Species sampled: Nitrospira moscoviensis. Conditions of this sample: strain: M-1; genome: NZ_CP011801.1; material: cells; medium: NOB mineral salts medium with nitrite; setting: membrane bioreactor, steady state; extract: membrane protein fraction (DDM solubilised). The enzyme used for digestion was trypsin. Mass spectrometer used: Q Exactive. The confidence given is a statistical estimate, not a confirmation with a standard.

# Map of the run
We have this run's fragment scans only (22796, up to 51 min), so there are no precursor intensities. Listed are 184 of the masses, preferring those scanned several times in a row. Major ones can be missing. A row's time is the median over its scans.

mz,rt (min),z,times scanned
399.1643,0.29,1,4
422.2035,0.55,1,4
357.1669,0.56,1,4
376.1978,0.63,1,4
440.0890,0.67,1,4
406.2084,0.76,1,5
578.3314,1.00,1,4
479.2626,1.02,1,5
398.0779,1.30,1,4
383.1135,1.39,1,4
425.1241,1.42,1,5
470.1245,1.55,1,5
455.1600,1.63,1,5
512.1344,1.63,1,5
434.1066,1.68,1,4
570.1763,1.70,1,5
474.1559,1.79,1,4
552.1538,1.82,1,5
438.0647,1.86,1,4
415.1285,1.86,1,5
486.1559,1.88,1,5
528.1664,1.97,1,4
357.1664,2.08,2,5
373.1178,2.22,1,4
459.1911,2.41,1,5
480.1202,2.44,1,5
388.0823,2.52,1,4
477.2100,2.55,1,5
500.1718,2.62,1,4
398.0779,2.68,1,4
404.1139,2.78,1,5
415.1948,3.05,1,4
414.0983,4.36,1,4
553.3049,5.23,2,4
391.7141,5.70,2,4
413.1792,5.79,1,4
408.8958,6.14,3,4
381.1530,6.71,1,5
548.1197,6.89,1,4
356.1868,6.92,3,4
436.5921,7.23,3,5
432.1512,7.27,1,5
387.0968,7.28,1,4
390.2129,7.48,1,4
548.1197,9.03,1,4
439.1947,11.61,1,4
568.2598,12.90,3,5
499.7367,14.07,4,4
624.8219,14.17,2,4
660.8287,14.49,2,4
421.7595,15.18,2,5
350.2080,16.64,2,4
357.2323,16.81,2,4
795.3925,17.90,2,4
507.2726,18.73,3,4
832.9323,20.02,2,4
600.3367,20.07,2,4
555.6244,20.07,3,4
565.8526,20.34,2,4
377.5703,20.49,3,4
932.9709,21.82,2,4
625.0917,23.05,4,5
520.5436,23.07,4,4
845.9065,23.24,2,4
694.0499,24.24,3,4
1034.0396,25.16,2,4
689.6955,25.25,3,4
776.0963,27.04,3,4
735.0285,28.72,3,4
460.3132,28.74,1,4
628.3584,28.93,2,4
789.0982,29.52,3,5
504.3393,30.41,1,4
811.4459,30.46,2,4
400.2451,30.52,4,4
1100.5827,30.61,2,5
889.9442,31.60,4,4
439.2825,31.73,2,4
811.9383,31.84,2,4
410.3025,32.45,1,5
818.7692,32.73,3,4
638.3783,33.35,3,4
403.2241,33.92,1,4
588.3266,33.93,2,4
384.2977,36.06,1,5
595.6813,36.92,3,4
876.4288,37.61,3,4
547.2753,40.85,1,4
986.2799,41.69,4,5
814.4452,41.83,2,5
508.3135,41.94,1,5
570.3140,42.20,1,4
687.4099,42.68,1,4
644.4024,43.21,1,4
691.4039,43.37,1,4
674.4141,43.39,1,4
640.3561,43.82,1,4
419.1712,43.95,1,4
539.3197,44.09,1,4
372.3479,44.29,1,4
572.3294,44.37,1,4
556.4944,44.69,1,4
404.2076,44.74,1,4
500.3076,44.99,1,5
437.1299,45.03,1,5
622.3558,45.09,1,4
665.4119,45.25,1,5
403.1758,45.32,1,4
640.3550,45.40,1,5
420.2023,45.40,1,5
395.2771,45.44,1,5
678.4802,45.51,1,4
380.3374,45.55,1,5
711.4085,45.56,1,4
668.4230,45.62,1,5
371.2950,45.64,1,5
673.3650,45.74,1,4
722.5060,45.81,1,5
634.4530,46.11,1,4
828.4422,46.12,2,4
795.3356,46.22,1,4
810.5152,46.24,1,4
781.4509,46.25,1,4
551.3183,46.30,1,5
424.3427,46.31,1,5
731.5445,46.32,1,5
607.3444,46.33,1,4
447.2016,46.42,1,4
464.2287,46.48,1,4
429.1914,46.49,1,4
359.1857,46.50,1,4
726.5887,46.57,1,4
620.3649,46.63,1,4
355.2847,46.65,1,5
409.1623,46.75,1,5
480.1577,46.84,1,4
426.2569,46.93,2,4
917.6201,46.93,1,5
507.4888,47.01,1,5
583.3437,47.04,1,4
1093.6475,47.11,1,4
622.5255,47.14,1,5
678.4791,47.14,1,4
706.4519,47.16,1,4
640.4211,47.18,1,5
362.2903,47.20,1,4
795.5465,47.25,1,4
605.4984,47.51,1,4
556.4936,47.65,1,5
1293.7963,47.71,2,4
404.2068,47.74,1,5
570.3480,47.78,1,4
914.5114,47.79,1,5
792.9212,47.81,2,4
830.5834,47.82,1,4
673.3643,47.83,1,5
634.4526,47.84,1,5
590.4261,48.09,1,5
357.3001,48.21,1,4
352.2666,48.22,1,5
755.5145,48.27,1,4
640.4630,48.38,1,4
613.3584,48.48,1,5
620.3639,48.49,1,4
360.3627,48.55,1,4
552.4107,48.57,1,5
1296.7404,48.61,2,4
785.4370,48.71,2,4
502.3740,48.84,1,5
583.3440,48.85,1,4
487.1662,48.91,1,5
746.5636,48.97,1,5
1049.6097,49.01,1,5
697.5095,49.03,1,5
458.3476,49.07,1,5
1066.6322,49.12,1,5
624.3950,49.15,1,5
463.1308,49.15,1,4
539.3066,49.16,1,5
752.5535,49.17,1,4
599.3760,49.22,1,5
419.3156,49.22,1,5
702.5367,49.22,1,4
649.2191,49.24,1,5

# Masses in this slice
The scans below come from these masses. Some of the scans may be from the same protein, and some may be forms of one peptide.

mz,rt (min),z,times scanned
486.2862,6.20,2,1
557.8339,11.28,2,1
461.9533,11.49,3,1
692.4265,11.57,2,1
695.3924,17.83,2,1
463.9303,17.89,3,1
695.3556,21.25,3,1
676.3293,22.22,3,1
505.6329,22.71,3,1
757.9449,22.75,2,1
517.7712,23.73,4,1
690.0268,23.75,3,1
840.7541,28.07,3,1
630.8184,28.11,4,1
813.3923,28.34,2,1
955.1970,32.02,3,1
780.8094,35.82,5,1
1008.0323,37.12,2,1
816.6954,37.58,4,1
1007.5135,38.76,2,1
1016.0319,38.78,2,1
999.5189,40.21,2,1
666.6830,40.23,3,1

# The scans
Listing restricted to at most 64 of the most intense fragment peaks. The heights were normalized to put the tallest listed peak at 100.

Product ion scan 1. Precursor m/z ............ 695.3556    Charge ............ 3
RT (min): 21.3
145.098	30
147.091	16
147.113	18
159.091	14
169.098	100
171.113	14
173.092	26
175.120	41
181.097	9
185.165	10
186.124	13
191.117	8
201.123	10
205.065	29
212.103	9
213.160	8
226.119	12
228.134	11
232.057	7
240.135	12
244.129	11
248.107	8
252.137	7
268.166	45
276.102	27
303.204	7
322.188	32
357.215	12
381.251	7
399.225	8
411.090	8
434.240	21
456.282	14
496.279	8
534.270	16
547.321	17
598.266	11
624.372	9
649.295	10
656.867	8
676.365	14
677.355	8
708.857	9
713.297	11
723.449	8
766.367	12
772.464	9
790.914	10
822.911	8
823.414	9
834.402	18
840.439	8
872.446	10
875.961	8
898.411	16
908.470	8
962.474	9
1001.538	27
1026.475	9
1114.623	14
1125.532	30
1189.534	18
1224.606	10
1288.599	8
Peptide matches:
1) ATPAVLDKVYQGKDM(ox)EFR | very high
Ions assigned: 145.098 -> a2; 173.092 -> b2; 175.120 -> y1; 226.119 -> y3++; 252.137 -> b3-H2O; 268.166 -> internal PAV; 322.188 -> y2; 357.215 -> internal LDK; 381.251 -> internal PAVL; 399.225 -> internal AVLD; 456.282 -> internal VLDK; 496.279 -> internal PAVLD; 534.270 -> y4-CH4SO; 598.266 -> y4; 624.372 -> internal PAVLDK; 649.295 -> y5-CH4SO; 708.857 -> y11++; 713.297 -> y5; 766.367 -> y12++; 790.914 -> y13-CH4SO++; 822.911 -> y13++; 823.414 -> y13++ 13C; 840.439 -> y14-CH4SO++; 872.446 -> y14++; 898.411 -> y7; 962.474 -> y8-CH4SO; 1026.475 -> y8; 1125.532 -> y9-CH4SO; 1189.534 -> y9; 1224.606 -> y10-CH4SO; 1288.599 -> y10

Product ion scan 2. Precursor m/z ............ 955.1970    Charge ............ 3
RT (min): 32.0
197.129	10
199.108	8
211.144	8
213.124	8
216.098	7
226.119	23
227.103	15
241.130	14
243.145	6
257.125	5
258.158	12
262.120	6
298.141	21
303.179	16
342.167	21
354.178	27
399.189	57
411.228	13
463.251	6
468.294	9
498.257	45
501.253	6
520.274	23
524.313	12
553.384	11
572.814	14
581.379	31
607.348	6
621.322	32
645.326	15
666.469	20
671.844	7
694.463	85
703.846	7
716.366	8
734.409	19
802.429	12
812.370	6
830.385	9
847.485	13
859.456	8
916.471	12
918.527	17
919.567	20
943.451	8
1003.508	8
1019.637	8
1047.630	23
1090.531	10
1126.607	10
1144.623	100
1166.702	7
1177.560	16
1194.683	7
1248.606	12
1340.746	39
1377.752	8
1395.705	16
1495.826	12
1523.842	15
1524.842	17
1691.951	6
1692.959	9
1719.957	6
Peptide matches:
1) TRPIILPQQFGGSQPVPEALLTGSQTK | very high
Ions assigned: 197.129 -> internal PV; 199.108 -> internal PE-CO; 211.144 -> internal PI; 216.098 -> internal SQ; 226.119 -> internal PQ; 227.103 -> internal PE; 241.130 -> b2-NH3; 257.125 -> internal QQ; 258.158 -> b2; 262.120 -> internal FGG; 298.141 -> internal PEA; 354.178 -> internal PQQ; 411.228 -> internal PEAL; 463.251 -> y4; 468.294 -> b4; 520.274 -> y5; 524.313 -> b9++; 553.384 -> a5; 572.814 -> y11++; 581.379 -> b5; 607.348 -> internal PVPEAL; 621.322 -> y6; 666.469 -> a6; 694.463 -> b6; 734.409 -> y7; 802.429 -> b15-NH3++; 847.485 -> y8; 918.527 -> y9; 919.567 -> b8; 1019.637 -> a9; 1047.630 -> b9; 1126.607 -> y11-H2O; 1144.623 -> y11; 1166.702 -> a10; 1194.683 -> b10; 1340.746 -> y13; 1377.752 -> b13-H2O; 1523.842 -> b14; 1524.842 -> b14 13C; 1691.951 -> a16; 1692.959 -> a16 13C; 1719.957 -> b16

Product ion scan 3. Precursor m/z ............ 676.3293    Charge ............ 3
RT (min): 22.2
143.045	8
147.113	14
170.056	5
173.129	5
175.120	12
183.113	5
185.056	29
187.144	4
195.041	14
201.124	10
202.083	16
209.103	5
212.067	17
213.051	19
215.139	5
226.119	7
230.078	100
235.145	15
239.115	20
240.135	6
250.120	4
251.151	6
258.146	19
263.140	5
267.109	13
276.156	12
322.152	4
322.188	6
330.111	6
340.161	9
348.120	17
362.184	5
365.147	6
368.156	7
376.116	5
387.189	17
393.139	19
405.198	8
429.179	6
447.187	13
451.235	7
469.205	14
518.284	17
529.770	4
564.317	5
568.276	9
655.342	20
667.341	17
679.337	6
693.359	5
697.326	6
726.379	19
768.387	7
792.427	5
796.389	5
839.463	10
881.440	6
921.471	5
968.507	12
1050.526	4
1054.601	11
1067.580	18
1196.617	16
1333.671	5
Peptide matches:
1) DNYVTTHEVEIAHLEEK | very high
Ions assigned: 147.113 -> y1; 173.129 -> internal VT-CO; 183.113 -> internal VT-H2O; 201.124 -> internal VT; 202.083 -> a2; 209.103 -> internal AH; 212.067 -> b2-H2O; 213.051 -> b2-NH3; 230.078 -> b2; 235.145 -> internal YV-CO; 239.115 -> internal TH; 251.151 -> internal HL; 258.146 -> y2-H2O; 263.140 -> internal YV; 267.109 -> internal HE; 276.156 -> y2; 322.152 -> internal TTH-H2O; 322.188 -> internal IAH; 340.161 -> internal TTH; 365.147 -> a3; 368.156 -> internal THE; 376.116 -> b3-NH3; 387.189 -> y3-H2O; 393.139 -> b3; 405.198 -> y3; 469.205 -> internal TTHE; 518.284 -> y4; 655.342 -> y5; 667.341 -> y11++; 726.379 -> y6; 768.387 -> y13++; 839.463 -> y7; 968.507 -> y8; 1067.580 -> y9; 1196.617 -> y10; 1333.671 -> y11

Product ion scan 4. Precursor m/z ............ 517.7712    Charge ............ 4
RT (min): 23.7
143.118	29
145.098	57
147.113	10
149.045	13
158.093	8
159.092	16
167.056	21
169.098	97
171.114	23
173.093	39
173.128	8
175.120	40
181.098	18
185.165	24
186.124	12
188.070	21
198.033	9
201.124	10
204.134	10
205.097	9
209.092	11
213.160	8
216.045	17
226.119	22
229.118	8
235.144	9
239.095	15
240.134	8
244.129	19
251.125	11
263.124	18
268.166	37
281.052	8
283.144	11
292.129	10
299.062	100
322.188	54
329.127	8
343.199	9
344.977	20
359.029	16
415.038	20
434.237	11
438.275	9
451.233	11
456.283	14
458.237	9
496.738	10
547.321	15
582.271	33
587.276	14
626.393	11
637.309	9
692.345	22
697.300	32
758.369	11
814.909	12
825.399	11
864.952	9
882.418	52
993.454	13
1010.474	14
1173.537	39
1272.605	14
Compared with scan 1, this peptide measures about 15.99 Da lighter. Recurring here: scan 1's b2, y1, y2 and y3++. Moved by the same mass: scan 1's y4 to 582.271, y5 to 697.300, y7 to 882.418, y8 to 1010.474, y9 to 1173.537.
Peptide matches:
1) ATPAVLDKVYQGKDMEFR | very high
Ions assigned: 143.118 -> internal AV-CO; 145.098 -> a2; 158.093 -> y1-NH3; 169.098 -> internal PA; 171.114 -> internal AV; 173.093 -> b2; 175.120 -> y1; 185.165 -> internal VL-CO; 186.124 -> internal GK; 201.124 -> internal LD-CO; 213.160 -> internal VL; 226.119 -> y3++; 229.118 -> internal LD; 244.129 -> internal DK; 268.166 -> internal PAV; 292.129 -> internal YQ; 322.188 -> y2; 343.199 -> internal DKV; 451.233 -> y3; 456.283 -> internal VLDK; 496.738 -> y8-H2O++; 582.271 -> y4; 587.276 -> y9++; 692.345 -> y11-NH3++; 697.300 -> y5; 758.369 -> y12++; 814.909 -> y13++; 825.399 -> y6; 882.418 -> y7; 993.454 -> y8-NH3; 1010.474 -> y8; 1173.537 -> y9; 1272.605 -> y10

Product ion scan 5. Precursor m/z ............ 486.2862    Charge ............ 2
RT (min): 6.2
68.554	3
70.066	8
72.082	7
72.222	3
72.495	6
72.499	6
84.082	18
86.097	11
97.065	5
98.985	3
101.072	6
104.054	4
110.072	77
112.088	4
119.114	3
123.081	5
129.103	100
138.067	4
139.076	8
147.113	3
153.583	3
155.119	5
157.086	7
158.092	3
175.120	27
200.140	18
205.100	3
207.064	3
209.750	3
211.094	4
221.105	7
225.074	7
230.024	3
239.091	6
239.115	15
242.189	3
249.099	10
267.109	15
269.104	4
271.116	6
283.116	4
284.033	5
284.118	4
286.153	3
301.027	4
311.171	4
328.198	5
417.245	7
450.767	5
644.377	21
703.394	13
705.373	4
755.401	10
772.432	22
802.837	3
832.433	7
Peptide matches:
1) AKQGGILER | very high
Ions assigned: 84.082 -> imm. K-NH3; 86.097 -> imm. L/I; 101.072 -> imm. Q; 112.088 -> imm. R-NH3; 158.092 -> y1-NH3; 175.120 -> y1; 200.140 -> b2; 286.153 -> y2-H2O; 311.171 -> b3-NH3; 328.198 -> b3; 417.245 -> y3; 450.767 -> y8++; 644.377 -> y6; 755.401 -> y7-NH3; 772.432 -> y7

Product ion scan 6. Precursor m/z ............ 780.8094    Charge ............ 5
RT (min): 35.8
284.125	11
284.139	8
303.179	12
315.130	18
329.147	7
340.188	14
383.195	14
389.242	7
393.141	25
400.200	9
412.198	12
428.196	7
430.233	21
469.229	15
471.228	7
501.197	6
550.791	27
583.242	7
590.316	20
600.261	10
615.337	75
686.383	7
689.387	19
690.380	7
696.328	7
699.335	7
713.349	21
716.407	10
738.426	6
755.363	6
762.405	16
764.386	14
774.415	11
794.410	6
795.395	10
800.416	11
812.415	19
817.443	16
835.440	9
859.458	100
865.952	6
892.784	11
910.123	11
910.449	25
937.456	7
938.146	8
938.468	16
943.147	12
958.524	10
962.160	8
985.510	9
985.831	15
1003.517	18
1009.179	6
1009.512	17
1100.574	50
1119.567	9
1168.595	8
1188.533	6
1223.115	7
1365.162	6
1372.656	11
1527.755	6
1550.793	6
Peptide matches:
1) DNYVTTHEVEIAHLEEKVHVTPGEVLVPFPELEK via the M+2 peak | high
Ions assigned: 284.125 -> internal PGE; 340.188 -> internal PEL; 383.195 -> internal PGEV; 389.242 -> y3; 393.141 -> b3; 430.233 -> y7++; 469.229 -> internal PELE; 471.228 -> internal PFPE; 615.337 -> y5; 716.407 -> y19+++; 755.363 -> b13++; 762.405 -> y6; 859.458 -> y7; 910.123 -> b24+++; 943.147 -> b25+++; 958.524 -> y8; 1188.533 -> b10; 1223.115 -> b21++; 1372.656 -> b12

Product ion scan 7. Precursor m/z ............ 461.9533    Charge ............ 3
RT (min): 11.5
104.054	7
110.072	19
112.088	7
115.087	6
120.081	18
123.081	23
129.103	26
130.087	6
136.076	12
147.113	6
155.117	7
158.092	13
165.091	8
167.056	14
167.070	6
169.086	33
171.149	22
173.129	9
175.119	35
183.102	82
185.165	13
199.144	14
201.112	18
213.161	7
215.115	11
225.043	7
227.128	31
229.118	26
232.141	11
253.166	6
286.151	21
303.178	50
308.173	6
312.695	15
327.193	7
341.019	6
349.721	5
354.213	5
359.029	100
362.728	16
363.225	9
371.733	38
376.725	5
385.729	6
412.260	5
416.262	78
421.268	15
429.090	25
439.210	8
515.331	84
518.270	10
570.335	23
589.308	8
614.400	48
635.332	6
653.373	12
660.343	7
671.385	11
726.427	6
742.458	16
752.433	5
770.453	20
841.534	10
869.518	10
Peptide matches:
1) IRKGDTVVVIAGR | very high
Ions assigned: 112.088 -> imm. R-NH3; 158.092 -> y1-NH3; 175.119 -> y1; 215.115 -> y2-NH3; 232.141 -> y2; 253.166 -> b2-NH3; 286.151 -> y3-NH3; 303.178 -> y3; 327.193 -> b6-H2O++; 376.725 -> b7-H2O++; 385.729 -> b7++; 416.262 -> y4; 515.331 -> y5; 570.335 -> b5; 614.400 -> y6; 653.373 -> b6-H2O; 671.385 -> b6; 742.458 -> a7; 770.453 -> b7; 869.518 -> b8

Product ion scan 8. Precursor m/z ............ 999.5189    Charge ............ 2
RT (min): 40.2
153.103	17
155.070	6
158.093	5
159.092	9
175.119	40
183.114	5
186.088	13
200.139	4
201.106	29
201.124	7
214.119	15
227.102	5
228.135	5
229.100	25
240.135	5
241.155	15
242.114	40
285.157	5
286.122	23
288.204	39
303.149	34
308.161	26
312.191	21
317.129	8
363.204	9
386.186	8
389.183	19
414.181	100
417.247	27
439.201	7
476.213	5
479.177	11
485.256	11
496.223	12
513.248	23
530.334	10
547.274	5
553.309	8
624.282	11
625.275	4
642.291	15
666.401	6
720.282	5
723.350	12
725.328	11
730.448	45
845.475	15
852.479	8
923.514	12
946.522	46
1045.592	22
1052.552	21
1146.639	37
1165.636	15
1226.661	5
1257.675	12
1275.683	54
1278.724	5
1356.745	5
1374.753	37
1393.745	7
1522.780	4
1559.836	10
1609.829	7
Peptide matches:
1) (pyro)-QVPMGQVETVTDSLIELR | very high
Ions assigned: 158.093 -> y1-NH3; 175.119 -> y1; 183.114 -> a2; 186.088 -> internal GQ; 200.139 -> internal QV-CO; 201.106 -> internal PM-CO; 201.124 -> internal TV; 228.135 -> internal QV; 229.100 -> internal PM; 285.157 -> internal GQV; 286.122 -> internal PMG; 288.204 -> y2; 308.161 -> b3; 317.129 -> internal MGQ; 414.181 -> internal PMGQ; 417.247 -> y3; 439.201 -> b4; 496.223 -> b5; 513.248 -> internal PMGQV; 530.334 -> y4; 624.282 -> b6; 642.291 -> internal PMGQVE; 723.350 -> b7; 730.448 -> y6; 845.475 -> y7; 946.522 -> y8; 1045.592 -> y9; 1146.639 -> y10; 1257.675 -> y11-H2O; 1275.683 -> y11; 1356.745 -> y12-H2O; 1374.753 -> y12; 1559.836 -> y14

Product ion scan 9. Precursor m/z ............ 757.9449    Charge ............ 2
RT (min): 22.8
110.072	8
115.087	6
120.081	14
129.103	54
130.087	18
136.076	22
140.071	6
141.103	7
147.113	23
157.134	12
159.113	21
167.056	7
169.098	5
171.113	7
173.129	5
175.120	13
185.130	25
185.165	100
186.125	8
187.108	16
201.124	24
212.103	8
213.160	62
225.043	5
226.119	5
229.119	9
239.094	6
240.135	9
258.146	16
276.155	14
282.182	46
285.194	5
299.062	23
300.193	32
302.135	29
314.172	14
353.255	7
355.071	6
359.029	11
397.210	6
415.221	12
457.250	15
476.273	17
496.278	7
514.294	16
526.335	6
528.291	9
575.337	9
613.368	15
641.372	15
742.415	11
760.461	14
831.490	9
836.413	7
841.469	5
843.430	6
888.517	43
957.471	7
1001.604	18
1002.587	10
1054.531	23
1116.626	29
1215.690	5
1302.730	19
Peptide matches:
1) VLSVDLGAGKVTVEK | very high
Ions assigned: 129.103 -> y1-H2O; 130.087 -> y1-NH3; 147.113 -> y1; 159.113 -> internal SV-CO; 169.098 -> internal SV-H2O; 171.113 -> internal LG; 173.129 -> internal LS-CO; 185.165 -> a2; 186.125 -> internal GK; 187.108 -> internal SV; 201.124 -> internal LS; 213.160 -> b2; 229.119 -> internal DL; 258.146 -> y2-H2O; 276.155 -> y2; 282.182 -> b3-H2O; 285.194 -> internal GKV; 300.193 -> b3; 302.135 -> internal SVD; 415.221 -> internal LSVD; 476.273 -> y4; 496.278 -> b5-H2O; 514.294 -> b5; 575.337 -> y5; 760.461 -> y7; 831.490 -> y8; 888.517 -> y9; 1001.604 -> y10; 1116.626 -> y11; 1215.690 -> y12; 1302.730 -> y13

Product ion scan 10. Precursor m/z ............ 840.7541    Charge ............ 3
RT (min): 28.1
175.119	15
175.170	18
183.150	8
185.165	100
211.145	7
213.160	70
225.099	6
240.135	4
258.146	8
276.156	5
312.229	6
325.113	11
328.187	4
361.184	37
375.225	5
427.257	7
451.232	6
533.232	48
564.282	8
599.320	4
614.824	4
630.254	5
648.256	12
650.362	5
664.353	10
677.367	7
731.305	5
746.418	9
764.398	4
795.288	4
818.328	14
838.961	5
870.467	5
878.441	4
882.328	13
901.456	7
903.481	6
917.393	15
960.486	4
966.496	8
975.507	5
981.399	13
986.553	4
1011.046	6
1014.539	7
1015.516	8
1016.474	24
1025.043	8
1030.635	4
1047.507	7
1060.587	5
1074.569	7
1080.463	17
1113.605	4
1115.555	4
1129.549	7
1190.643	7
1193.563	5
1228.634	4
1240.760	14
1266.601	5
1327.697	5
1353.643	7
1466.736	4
Peptide matches:
1) VIVDPLSHEISHIVVSM(ox)N(deam)GDGER | very high
Ions assigned: 175.119 -> y1; 183.150 -> internal PL-CO; 185.165 -> a2; 211.145 -> internal PL; 213.160 -> b2; 225.099 -> internal SH; 312.229 -> b3; 328.187 -> internal IVD; 361.184 -> y3; 427.257 -> b4; 533.232 -> y5; 564.282 -> internal PLSHE; 630.254 -> y6-H2O; 648.256 -> y6; 664.353 -> b12++; 677.367 -> internal PLSHEI; 795.288 -> y7; 818.328 -> y8-CH4SO; 882.328 -> y8; 917.393 -> y9-CH4SO; 981.399 -> y9; 1047.507 -> y19++; 1080.463 -> y10; 1129.549 -> y11-CH4SO; 1190.643 -> b11; 1193.563 -> y11; 1327.697 -> b12; 1353.643 -> y13-CH4SO; 1466.736 -> y14-CH4SO

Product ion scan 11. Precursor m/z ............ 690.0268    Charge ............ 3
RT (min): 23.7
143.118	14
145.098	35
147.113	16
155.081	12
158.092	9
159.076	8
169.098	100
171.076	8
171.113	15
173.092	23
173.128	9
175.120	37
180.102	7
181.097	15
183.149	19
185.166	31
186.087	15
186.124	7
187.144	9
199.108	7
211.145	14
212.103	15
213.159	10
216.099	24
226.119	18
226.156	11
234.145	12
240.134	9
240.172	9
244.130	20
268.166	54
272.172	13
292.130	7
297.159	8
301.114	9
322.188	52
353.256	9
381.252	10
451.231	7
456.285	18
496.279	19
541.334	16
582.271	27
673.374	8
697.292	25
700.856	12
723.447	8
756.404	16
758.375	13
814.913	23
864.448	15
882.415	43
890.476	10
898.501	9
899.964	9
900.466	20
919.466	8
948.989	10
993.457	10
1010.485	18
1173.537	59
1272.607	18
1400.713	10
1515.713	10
Same neutral mass as scan 4, in a different charge state and at about the same time. The peaks in common include that scan's y3++, y4, y7, y8, y9, y10, y12++ and y13++.
Peptide matches:
1) ATPAVLDKVYQGKDMEFR | very high
Ions assigned: 143.118 -> internal AV-CO; 145.098 -> a2; 155.081 -> b2-H2O; 158.092 -> y1-NH3; 169.098 -> internal PA; 171.113 -> internal AV; 173.092 -> b2; 175.120 -> y1; 181.097 -> internal TP-H2O; 185.166 -> internal VL-CO; 186.087 -> internal QG; 186.124 -> internal GK; 199.108 -> internal TP; 213.159 -> internal VL; 226.119 -> y3++; 244.130 -> internal DK; 268.166 -> internal PAV; 292.130 -> internal YQ; 322.188 -> y2; 381.252 -> internal PAVL; 451.231 -> y3; 456.285 -> internal VLDK; 496.279 -> internal PAVLD; 582.271 -> y4; 700.856 -> y11++; 758.375 -> y12++; 814.913 -> y13++; 864.448 -> y14++; 882.415 -> y7; 899.964 -> y15++; 993.457 -> y8-NH3; 1010.485 -> y8; 1173.537 -> y9; 1272.607 -> y10; 1400.713 -> y11

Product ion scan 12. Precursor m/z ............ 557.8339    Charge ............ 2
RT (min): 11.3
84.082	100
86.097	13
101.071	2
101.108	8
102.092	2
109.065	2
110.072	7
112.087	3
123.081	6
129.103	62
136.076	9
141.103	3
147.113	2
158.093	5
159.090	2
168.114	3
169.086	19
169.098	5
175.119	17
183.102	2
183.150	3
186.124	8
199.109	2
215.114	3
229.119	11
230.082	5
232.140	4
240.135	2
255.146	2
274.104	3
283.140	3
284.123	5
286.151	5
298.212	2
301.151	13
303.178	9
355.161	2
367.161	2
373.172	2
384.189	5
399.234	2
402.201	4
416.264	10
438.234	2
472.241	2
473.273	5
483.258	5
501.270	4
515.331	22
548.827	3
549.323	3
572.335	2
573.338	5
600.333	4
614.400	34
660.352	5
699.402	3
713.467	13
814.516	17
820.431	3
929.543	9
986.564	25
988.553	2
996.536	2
Relative to scan 7, the neutral mass is about 269.18 Da lighter. Recurring here: that scan's y1, y2, y3, y4, y5 and y6. Moved by the same mass: that scan's b5 to 301.151 (b3 here), b6 to 402.201 (b4 here), b7 to 501.270 (b5 here), b8 to 600.333 (b6 here).
Peptide matches:
1) KGDTVVVIAGR | very high
Ions assigned: 84.082 -> imm. K-NH3; 86.097 -> imm. L/I; 101.108 -> a1; 112.087 -> imm. R-NH3; 158.093 -> y1-NH3; 168.114 -> b2-H2O; 169.098 -> b2-NH3; 175.119 -> y1; 186.124 -> b2; 215.114 -> y2-NH3; 232.140 -> y2; 274.104 -> internal GDT; 283.140 -> b3-H2O; 284.123 -> b3-NH3; 286.151 -> y3-NH3; 298.212 -> internal VVV; 301.151 -> b3; 303.178 -> y3; 373.172 -> internal GDTV; 384.189 -> b4-H2O; 399.234 -> y4-NH3; 402.201 -> b4; 416.264 -> y4; 473.273 -> a5; 483.258 -> b5-H2O; 501.270 -> b5; 515.331 -> y5; 548.827 -> p-H2O++; 549.323 -> p-NH3++; 600.333 -> b6; 614.400 -> y6; 699.402 -> b7; 713.467 -> y7; 814.516 -> y8; 929.543 -> y9; 986.564 -> y10

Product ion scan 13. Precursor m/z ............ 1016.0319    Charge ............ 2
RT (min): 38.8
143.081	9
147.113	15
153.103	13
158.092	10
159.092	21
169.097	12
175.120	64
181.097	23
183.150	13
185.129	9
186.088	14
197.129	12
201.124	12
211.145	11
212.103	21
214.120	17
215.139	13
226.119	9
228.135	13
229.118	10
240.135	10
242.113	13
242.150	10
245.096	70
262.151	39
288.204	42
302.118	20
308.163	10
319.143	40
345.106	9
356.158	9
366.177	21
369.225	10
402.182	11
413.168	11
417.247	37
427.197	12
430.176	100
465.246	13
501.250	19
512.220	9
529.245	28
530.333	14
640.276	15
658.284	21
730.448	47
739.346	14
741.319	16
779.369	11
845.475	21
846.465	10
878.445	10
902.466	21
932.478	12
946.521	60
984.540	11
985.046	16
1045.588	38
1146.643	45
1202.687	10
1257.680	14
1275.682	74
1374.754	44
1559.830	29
Relative to scan 8, the neutral mass is about 33.03 Da heavier. Shared peaks include scan 8's y6, y7, y8, y9, y10, y11, y12 and y14. Shifted by that mass: scan 8's b5 to 529.245.
Peptide matches:
1) QVPM(ox)GQVETVTDSLIELR | very high
Ions assigned: 158.092 -> y1-NH3; 175.120 -> y1; 186.088 -> internal GQ; 197.129 -> internal VP; 201.124 -> internal TV; 228.135 -> b2; 229.118 -> internal VE; 245.096 -> internal PM(ox); 288.204 -> y2; 302.118 -> internal PM(ox)G; 308.163 -> b3-NH3; 417.247 -> y3; 430.176 -> internal PM(ox)GQ; 465.246 -> b5-CH4SO; 501.250 -> a5; 512.220 -> b5-NH3; 529.245 -> b5; 530.333 -> y4; 640.276 -> b6-NH3; 658.284 -> internal PM(ox)GQVE; 730.448 -> y6; 739.346 -> b7-NH3; 845.475 -> y7; 902.466 -> y16++; 946.521 -> y8; 1045.588 -> y9; 1146.643 -> y10; 1257.680 -> y11-H2O; 1275.682 -> y11; 1374.754 -> y12; 1559.830 -> y14

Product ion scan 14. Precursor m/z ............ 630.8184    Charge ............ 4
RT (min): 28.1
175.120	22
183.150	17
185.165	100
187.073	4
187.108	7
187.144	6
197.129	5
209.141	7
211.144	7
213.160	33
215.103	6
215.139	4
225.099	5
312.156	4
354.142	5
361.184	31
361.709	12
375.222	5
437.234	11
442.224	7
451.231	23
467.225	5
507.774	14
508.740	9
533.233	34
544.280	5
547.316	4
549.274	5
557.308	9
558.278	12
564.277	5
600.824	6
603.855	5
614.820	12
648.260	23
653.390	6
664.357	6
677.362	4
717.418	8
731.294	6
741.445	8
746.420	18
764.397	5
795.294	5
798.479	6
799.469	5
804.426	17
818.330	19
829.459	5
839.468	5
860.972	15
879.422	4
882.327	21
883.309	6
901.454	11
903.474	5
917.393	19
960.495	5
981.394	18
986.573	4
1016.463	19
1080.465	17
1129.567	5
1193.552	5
The same neutral mass as scan 10, in a different charge state and at about the same time. The peaks in common include scan 10's y3, y5, y6, y7, y8, y9, y10 and y11.
Peptide matches:
1) VIVDPLSHEISHIVVSM(ox)N(deam)GDGER | high
Ions assigned: 175.120 -> y1; 183.150 -> internal PL-CO; 185.165 -> a2; 187.073 -> internal GE; 187.108 -> internal VS; 211.144 -> internal PL; 213.160 -> b2; 215.103 -> internal VD; 225.099 -> internal SH; 312.156 -> internal VDP; 354.142 -> internal SHE; 361.184 -> y3; 467.225 -> internal LSHE; 533.233 -> y5; 564.277 -> internal PLSHE; 614.820 -> p-CH4SO++++; 648.260 -> y6; 664.357 -> b12++; 677.362 -> internal PLSHEI; 731.294 -> y7-CH4SO; 795.294 -> y7; 818.330 -> y8-CH4SO; 882.327 -> y8; 917.393 -> y9-CH4SO; 981.394 -> y9; 1016.463 -> y10-CH4SO; 1080.465 -> y10; 1193.552 -> y11

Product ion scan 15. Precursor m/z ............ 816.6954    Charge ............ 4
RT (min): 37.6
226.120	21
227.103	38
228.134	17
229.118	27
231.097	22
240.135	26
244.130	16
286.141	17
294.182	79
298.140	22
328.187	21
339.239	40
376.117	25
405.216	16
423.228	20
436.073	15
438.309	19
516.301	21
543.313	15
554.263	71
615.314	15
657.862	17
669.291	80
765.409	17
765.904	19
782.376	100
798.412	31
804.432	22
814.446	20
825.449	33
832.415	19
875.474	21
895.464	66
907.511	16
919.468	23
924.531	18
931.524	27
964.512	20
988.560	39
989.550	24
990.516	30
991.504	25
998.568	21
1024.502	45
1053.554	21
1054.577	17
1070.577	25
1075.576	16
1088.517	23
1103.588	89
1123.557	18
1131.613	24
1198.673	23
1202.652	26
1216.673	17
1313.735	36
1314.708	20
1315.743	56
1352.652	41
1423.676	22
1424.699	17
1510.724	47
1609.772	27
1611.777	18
Peptide matches:
1) VLDGPAPRPLDALPIKVSAGGDVEIIDMEFK via the M+1 peak | very high
Ions assigned: 226.120 -> internal GPA; 229.118 -> internal LD; 286.141 -> internal LDG; 294.182 -> y2; 328.187 -> b3; 339.239 -> internal PIK; 376.117 -> internal DME; 405.216 -> y3-H2O; 423.228 -> y3; 438.309 -> internal PIKV; 554.263 -> y4; 669.291 -> y5; 782.376 -> y6; 895.464 -> y7; 990.516 -> b29+++; 998.568 -> b10-H2O; 1024.502 -> y8; 1070.577 -> b22++; 1123.557 -> y9; 1131.613 -> b11; 1202.652 -> b12; 1315.743 -> b13; 1352.652 -> y12; 1423.676 -> y13; 1510.724 -> y14; 1609.772 -> y15

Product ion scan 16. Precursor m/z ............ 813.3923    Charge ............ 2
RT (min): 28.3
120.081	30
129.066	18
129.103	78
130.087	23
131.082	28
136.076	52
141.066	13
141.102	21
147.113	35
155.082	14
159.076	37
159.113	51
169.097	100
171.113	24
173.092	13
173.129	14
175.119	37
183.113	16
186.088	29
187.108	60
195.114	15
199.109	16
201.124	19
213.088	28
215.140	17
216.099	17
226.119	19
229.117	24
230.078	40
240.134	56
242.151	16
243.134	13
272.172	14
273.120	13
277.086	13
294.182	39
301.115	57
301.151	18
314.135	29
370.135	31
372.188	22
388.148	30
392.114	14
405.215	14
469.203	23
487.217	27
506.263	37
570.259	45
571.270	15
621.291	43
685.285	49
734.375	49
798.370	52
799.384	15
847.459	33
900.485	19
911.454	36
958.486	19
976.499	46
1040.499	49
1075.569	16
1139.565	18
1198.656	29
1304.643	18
Peptide matches:
1) VSAGGDVEIIDM(ox)EFK | very high
Ions assigned: 120.081 -> imm. F; 129.103 -> y1-H2O; 130.087 -> y1-NH3; 147.113 -> y1; 159.113 -> a2; 169.097 -> b2-H2O; 186.088 -> internal AGG; 187.108 -> b2; 216.099 -> internal SAG; 230.078 -> internal GGD; 240.134 -> b3-H2O; 273.120 -> internal SAGG; 294.182 -> y2; 301.115 -> internal AGGD; 372.188 -> b5; 392.114 -> internal DM(ox)E; 405.215 -> y3-H2O; 469.203 -> b6-H2O; 487.217 -> b6; 506.263 -> y4-CH4SO; 570.259 -> y4; 621.291 -> y5-CH4SO; 685.285 -> y5; 734.375 -> y6-CH4SO; 798.370 -> y6; 847.459 -> y7-CH4SO; 911.454 -> y7; 976.499 -> y8-CH4SO; 1040.499 -> y8; 1075.569 -> y9-CH4SO; 1139.565 -> y9; 1304.643 -> y12-CH4SO

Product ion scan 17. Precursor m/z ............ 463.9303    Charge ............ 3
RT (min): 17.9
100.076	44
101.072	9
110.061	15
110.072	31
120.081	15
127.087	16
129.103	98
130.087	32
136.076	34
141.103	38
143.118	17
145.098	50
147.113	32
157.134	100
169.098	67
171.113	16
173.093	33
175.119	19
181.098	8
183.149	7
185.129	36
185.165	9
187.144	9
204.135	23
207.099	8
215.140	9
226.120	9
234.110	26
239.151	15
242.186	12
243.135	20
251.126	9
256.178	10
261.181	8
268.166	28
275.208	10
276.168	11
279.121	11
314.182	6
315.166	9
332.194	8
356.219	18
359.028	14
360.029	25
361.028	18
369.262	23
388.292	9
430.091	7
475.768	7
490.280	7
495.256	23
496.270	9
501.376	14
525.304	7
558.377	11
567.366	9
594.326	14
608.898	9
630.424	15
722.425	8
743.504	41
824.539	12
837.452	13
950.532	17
Relative to scan 4, this peptide measures about 678.29 Da lighter. Shared peaks include that scan's b2. Shifted by that mass: that scan's y6 to 147.113 (y1 here), y7 to 204.135 (y2 here), y8 to 332.194 (y3 here), y9 to 495.256 (y4 here), y10 to 594.326 (y5 here).
Peptide matches:
1) ATPAVLDKVYQGK | very high
Ions assigned: 101.072 -> imm. Q; 129.103 -> y1-H2O; 130.087 -> y1-NH3; 136.076 -> imm. Y; 145.098 -> a2; 147.113 -> y1; 173.093 -> b2; 204.135 -> y2; 268.166 -> internal PAV; 314.182 -> y3-H2O; 315.166 -> y3-NH3; 332.194 -> y3; 475.768 -> y8++; 495.256 -> y4; 525.304 -> y9++; 594.326 -> y5; 722.425 -> y6; 837.452 -> y7; 950.532 -> y8
Apparently also in the isolation window: AILEILKK, 2+, precursor 464.32. Ions: 185.129 -> b2; 275.208 -> y2; 388.292 -> y3; 501.376 -> y4; 630.424 -> y5; 743.504 -> y6

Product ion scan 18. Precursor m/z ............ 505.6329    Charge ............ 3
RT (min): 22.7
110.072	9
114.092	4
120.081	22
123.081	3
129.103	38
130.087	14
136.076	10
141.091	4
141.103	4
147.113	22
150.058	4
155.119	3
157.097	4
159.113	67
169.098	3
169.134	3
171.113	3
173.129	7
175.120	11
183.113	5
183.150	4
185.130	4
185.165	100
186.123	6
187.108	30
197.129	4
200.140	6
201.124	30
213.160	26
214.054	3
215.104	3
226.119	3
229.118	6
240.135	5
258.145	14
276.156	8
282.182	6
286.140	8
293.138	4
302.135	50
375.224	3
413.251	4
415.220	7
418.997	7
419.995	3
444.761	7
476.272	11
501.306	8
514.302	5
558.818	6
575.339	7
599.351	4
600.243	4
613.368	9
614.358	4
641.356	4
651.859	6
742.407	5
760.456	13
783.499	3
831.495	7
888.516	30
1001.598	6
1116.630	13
Same neutral mass as scan 9, in a different charge state and at about the same time. The peaks in common include scan 9's y2, y4, y5, y7, y8, y9, y10 and y11.
Peptide matches:
1) VLSVDLGAGKVTVEK | very high
Ions assigned: 129.103 -> y1-H2O; 130.087 -> y1-NH3; 147.113 -> y1; 159.113 -> internal SV-CO; 169.098 -> internal SV-H2O; 171.113 -> internal LG; 173.129 -> internal LS-CO; 183.113 -> internal LS-H2O; 185.165 -> a2; 186.123 -> internal GK; 187.108 -> internal SV; 201.124 -> internal LS; 213.160 -> b2; 215.104 -> internal VD; 229.118 -> internal DL; 258.145 -> y2-H2O; 276.156 -> y2; 282.182 -> b3-H2O; 286.140 -> internal DLG; 302.135 -> internal SVD; 375.224 -> y3; 415.220 -> internal LSVD; 444.761 -> y9++; 476.272 -> y4; 501.306 -> y10++; 558.818 -> y11++; 575.339 -> y5; 599.351 -> y12-H2O++; 760.456 -> y7; 831.495 -> y8; 888.516 -> y9; 1001.598 -> y10; 1116.630 -> y11

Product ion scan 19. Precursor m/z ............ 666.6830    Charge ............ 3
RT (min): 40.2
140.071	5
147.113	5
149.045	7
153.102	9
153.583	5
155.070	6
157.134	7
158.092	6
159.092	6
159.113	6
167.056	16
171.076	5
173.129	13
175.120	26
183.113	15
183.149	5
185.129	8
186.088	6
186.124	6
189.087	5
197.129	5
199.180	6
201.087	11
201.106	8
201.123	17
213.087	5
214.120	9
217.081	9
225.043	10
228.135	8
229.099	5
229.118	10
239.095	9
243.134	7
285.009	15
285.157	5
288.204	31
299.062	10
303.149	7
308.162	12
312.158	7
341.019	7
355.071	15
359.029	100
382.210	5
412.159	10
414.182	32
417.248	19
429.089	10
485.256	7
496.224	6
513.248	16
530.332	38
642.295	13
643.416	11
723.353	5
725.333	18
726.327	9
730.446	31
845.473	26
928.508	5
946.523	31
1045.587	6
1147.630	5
Same neutral mass as scan 8, at another charge and at about the same time. Recurring here: that scan's y1, y2, y3, y4, y6, y7, y8 and y9.
Peptide matches:
1) (pyro)-QVPMGQVETVTDSLIELR | very high
Ions assigned: 158.092 -> y1-NH3; 175.120 -> y1; 183.113 -> a2; 285.157 -> internal GQV; 288.204 -> y2; 308.162 -> b3; 414.182 -> internal PMGQ; 417.248 -> y3; 496.224 -> b5; 513.248 -> internal PMGQV; 530.332 -> y4; 642.295 -> internal PMGQVE; 643.416 -> y5; 723.353 -> b7; 730.446 -> y6; 845.473 -> y7; 928.508 -> y8-H2O; 946.523 -> y8; 1045.587 -> y9

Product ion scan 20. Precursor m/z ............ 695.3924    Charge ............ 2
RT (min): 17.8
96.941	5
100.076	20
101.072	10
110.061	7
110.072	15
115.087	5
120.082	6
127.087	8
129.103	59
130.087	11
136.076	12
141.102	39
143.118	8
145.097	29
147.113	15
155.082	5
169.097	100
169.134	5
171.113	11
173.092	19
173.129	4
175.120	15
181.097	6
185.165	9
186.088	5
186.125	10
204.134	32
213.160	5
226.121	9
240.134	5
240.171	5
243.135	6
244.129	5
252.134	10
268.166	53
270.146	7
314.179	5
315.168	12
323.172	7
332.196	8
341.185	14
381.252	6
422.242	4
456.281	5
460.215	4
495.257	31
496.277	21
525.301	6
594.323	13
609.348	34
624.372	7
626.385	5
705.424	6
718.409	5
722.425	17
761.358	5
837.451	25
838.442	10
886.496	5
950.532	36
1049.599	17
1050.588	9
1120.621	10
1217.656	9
The same neutral mass as scan 17, at another charge and at about the same time. The peaks in common include that scan's y2, y3, y4, y5, y6, y7, y8 and y9++.
Peptide matches:
1) ATPAVLDKVYQGK | very high
Ions assigned: 101.072 -> imm. Q; 129.103 -> y1-H2O; 130.087 -> y1-NH3; 136.076 -> imm. Y; 141.102 -> internal PA-CO; 143.118 -> internal AV-CO; 145.097 -> a2; 147.113 -> y1; 155.082 -> b2-H2O; 169.097 -> internal PA; 171.113 -> internal AV; 173.092 -> b2; 185.165 -> internal VL-CO; 186.088 -> internal QG; 186.125 -> y2-H2O; 204.134 -> y2; 213.160 -> internal VL; 244.129 -> internal DK; 252.134 -> b3-H2O; 268.166 -> internal PAV; 270.146 -> b3; 315.168 -> y3-NH3; 323.172 -> b4-H2O; 332.196 -> y3; 341.185 -> b4; 381.252 -> internal PAVL; 422.242 -> b5-H2O; 456.281 -> internal VLDK; 495.257 -> y4; 496.277 -> internal PAVLD; 525.301 -> y9++; 594.323 -> y5; 609.348 -> y11++; 624.372 -> internal PAVLDK; 722.425 -> y6; 837.451 -> y7; 950.532 -> y8; 1049.599 -> y9; 1120.621 -> y10

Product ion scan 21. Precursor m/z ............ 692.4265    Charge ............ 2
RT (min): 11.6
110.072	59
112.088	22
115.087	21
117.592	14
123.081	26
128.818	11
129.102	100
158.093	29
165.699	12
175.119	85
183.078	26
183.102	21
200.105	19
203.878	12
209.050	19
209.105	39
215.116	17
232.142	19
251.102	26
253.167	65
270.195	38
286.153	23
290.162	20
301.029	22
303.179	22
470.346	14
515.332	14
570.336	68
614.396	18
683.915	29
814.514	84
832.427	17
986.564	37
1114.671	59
Same neutral mass as scan 7, at another charge and at about the same time. Recurring here: that scan's b5, y1, y2, y3, y5 and y6.
Peptide matches:
1) IRKGDTVVVIAGR | very high
Ions assigned: 112.088 -> imm. R-NH3; 158.093 -> y1-NH3; 175.119 -> y1; 215.116 -> y2-NH3; 232.142 -> y2; 253.167 -> b2-NH3; 270.195 -> b2; 286.153 -> y3-NH3; 303.179 -> y3; 515.332 -> y5; 570.336 -> b5; 614.396 -> y6; 683.915 -> p-NH3++; 814.514 -> y8; 986.564 -> y10; 1114.671 -> y11

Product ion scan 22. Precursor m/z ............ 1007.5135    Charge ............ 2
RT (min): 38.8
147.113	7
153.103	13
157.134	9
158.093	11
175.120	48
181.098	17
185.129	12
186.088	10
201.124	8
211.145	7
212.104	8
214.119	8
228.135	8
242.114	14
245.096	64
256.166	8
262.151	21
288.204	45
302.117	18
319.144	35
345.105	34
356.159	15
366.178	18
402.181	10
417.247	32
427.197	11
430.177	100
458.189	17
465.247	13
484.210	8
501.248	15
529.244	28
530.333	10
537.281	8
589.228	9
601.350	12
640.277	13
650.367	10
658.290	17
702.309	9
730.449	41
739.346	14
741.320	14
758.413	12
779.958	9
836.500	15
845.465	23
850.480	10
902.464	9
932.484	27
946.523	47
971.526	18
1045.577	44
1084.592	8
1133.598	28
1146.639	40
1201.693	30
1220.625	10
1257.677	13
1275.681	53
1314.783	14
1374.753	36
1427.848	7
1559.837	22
Against scan 19, the neutral mass is about 15.99 Da heavier. Recurring here: scan 19's y1, y2, y3, y4, y6 and y8. Moved by the same mass: that scan's b7 to 739.346.
Peptide matches:
1) (pyro)-QVPM(ox)GQVETVTDSLIELR | very high
Ions assigned: 158.093 -> y1-NH3; 175.120 -> y1; 288.204 -> y2; 302.117 -> internal PM(ox)G; 417.247 -> y3; 430.177 -> internal PM(ox)GQ; 529.244 -> internal PM(ox)GQV; 530.333 -> y4; 640.277 -> b6; 658.290 -> internal PM(ox)GQVE; 730.449 -> y6; 739.346 -> b7; 902.464 -> y16++; 946.523 -> y8; 1146.639 -> y10; 1257.677 -> y11-H2O; 1275.681 -> y11; 1374.753 -> y12; 1559.837 -> y14

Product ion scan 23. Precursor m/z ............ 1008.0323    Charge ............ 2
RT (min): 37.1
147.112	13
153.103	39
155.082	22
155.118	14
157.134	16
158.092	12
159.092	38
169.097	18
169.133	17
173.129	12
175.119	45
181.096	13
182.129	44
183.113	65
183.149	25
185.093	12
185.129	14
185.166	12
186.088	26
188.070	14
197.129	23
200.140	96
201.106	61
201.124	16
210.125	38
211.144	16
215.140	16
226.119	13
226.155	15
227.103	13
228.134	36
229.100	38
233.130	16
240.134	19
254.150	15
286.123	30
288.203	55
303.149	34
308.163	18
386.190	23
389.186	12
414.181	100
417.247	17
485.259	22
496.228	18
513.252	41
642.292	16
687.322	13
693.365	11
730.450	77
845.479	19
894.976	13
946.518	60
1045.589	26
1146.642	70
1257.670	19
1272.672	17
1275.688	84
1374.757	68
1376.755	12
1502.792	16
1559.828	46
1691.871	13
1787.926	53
Relative to scan 13, the neutral mass is about 16.00 Da lighter. The peaks in common include scan 13's y6, y7, y8, y9, y10, y11, y12 and y14. Moved by the same mass: that scan's b5 to 513.252.
Peptide matches:
1) QVPMGQVETVTDSLIELR | very high
Ions assigned: 158.092 -> y1-NH3; 169.133 -> internal VP-CO; 173.129 -> internal TV-CO; 175.119 -> y1; 183.113 -> internal TV-H2O; 186.088 -> internal GQ; 197.129 -> internal VP; 200.140 -> a2; 201.106 -> internal PM-CO; 201.124 -> internal TV; 210.125 -> b2-H2O; 228.134 -> b2; 229.100 -> internal PM; 286.123 -> internal PMG; 288.203 -> y2; 308.163 -> b3-NH3; 414.181 -> internal PMGQ; 417.247 -> y3; 485.259 -> a5; 496.228 -> b5-NH3; 513.252 -> b5; 642.292 -> internal PMGQVE; 730.450 -> y6; 845.479 -> y7; 946.518 -> y8; 1045.589 -> y9; 1146.642 -> y10; 1257.670 -> y11-H2O; 1275.688 -> y11; 1374.757 -> y12; 1502.792 -> y13; 1559.828 -> y14; 1787.926 -> y16

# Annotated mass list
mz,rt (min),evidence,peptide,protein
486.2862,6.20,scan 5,AKQGGILER,rplX
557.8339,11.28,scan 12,KGDTVVVIAGR,rplX
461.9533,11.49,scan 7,IRKGDTVVVIAGR,rplX
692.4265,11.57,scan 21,IRKGDTVVVIAGR,rplX
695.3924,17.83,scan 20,ATPAVLDKVYQGK,"Putative Quinol-cytochrome c reductase, FeS subunit, modulated with PRC-barrel (Modular protein) (A0A0K2G8A8)"
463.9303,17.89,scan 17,ATPAVLDKVYQGK,"Putative Quinol-cytochrome c reductase, FeS subunit, modulated with PRC-barrel (Modular protein) (A0A0K2G8A8)"
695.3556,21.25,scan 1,ATPAVLDKVYQGKDM(ox)EFR,"Putative Quinol-cytochrome c reductase, FeS subunit, modulated with PRC-barrel (Modular protein) (A0A0K2G8A8)"
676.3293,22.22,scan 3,DNYVTTHEVEIAHLEEK,"Putative Quinol-cytochrome c reductase, FeS subunit, modulated with PRC-barrel (Modular protein) (A0A0K2G8A8)"
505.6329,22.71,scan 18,VLSVDLGAGKVTVEK,rplX
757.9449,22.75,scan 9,VLSVDLGAGKVTVEK,rplX
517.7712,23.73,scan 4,ATPAVLDKVYQGKDMEFR,"Putative Quinol-cytochrome c reductase, FeS subunit, modulated with PRC-barrel (Modular protein) (A0A0K2G8A8)"
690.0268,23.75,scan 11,ATPAVLDKVYQGKDMEFR,"Putative Quinol-cytochrome c reductase, FeS subunit, modulated with PRC-barrel (Modular protein) (A0A0K2G8A8)"
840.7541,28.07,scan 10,VIVDPLSHEISHIVVSM(ox)N(deam)GDGER,"Putative Quinol-cytochrome c reductase, FeS subunit, modulated with PRC-barrel (Modular protein) (A0A0K2G8A8)"
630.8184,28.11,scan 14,VIVDPLSHEISHIVVSM(ox)N(deam)GDGER,"Putative Quinol-cytochrome c reductase, FeS subunit, modulated with PRC-barrel (Modular protein) (A0A0K2G8A8)"
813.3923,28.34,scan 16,VSAGGDVEIIDM(ox)EFK,"Putative Quinol-cytochrome c reductase, FeS subunit, modulated with PRC-barrel (Modular protein) (A0A0K2G8A8)"
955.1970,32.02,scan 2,TRPIILPQQFGGSQPVPEALLTGSQTK,accB
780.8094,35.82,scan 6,DNYVTTHEVEIAHLEEKVHVTPGEVLVPFPELEK via the M+2 peak,"Putative Quinol-cytochrome c reductase, FeS subunit, modulated with PRC-barrel (Modular protein) (A0A0K2G8A8)"
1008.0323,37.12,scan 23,QVPMGQVETVTDSLIELR,"Putative Quinol-cytochrome c reductase, FeS subunit, modulated with PRC-barrel (Modular protein) (A0A0K2G8A8)"
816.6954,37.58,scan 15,VLDGPAPRPLDALPIKVSAGGDVEIIDMEFK via the M+1 peak,"Putative Quinol-cytochrome c reductase, FeS subunit, modulated with PRC-barrel (Modular protein) (A0A0K2G8A8)"
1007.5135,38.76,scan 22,(pyro)-QVPM(ox)GQVETVTDSLIELR,"Putative Quinol-cytochrome c reductase, FeS subunit, modulated with PRC-barrel (Modular protein) (A0A0K2G8A8)"
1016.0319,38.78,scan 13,QVPM(ox)GQVETVTDSLIELR,"Putative Quinol-cytochrome c reductase, FeS subunit, modulated with PRC-barrel (Modular protein) (A0A0K2G8A8)"
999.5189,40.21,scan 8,(pyro)-QVPMGQVETVTDSLIELR,"Putative Quinol-cytochrome c reductase, FeS subunit, modulated with PRC-barrel (Modular protein) (A0A0K2G8A8)"
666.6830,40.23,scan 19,(pyro)-QVPMGQVETVTDSLIELR,"Putative Quinol-cytochrome c reductase, FeS subunit, modulated with PRC-barrel (Modular protein) (A0A0K2G8A8)"

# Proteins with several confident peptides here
- Scans 1, 3, 4, 6, 8, 10, 11, 13, 14, 15, 16, 17, 19, 20, 22 and 23: 8 peptides of Putative Quinol-cytochrome c reductase, FeS subunit, modulated with PRC-barrel (Modular protein) (NITMOv2_0734, A0A0K2G8A8). These scans cover residues 24-64, 79-112, 198-215 and 272-302 of its 312 residues.
- Scans 5, 7, 9, 12, 18 and 21: 4 peptides of Large ribosomal subunit protein uL24 (rplX, A0A0K2G9M7). These scans cover residues 13-25, 33-47 and 61-69 of its 113 residues.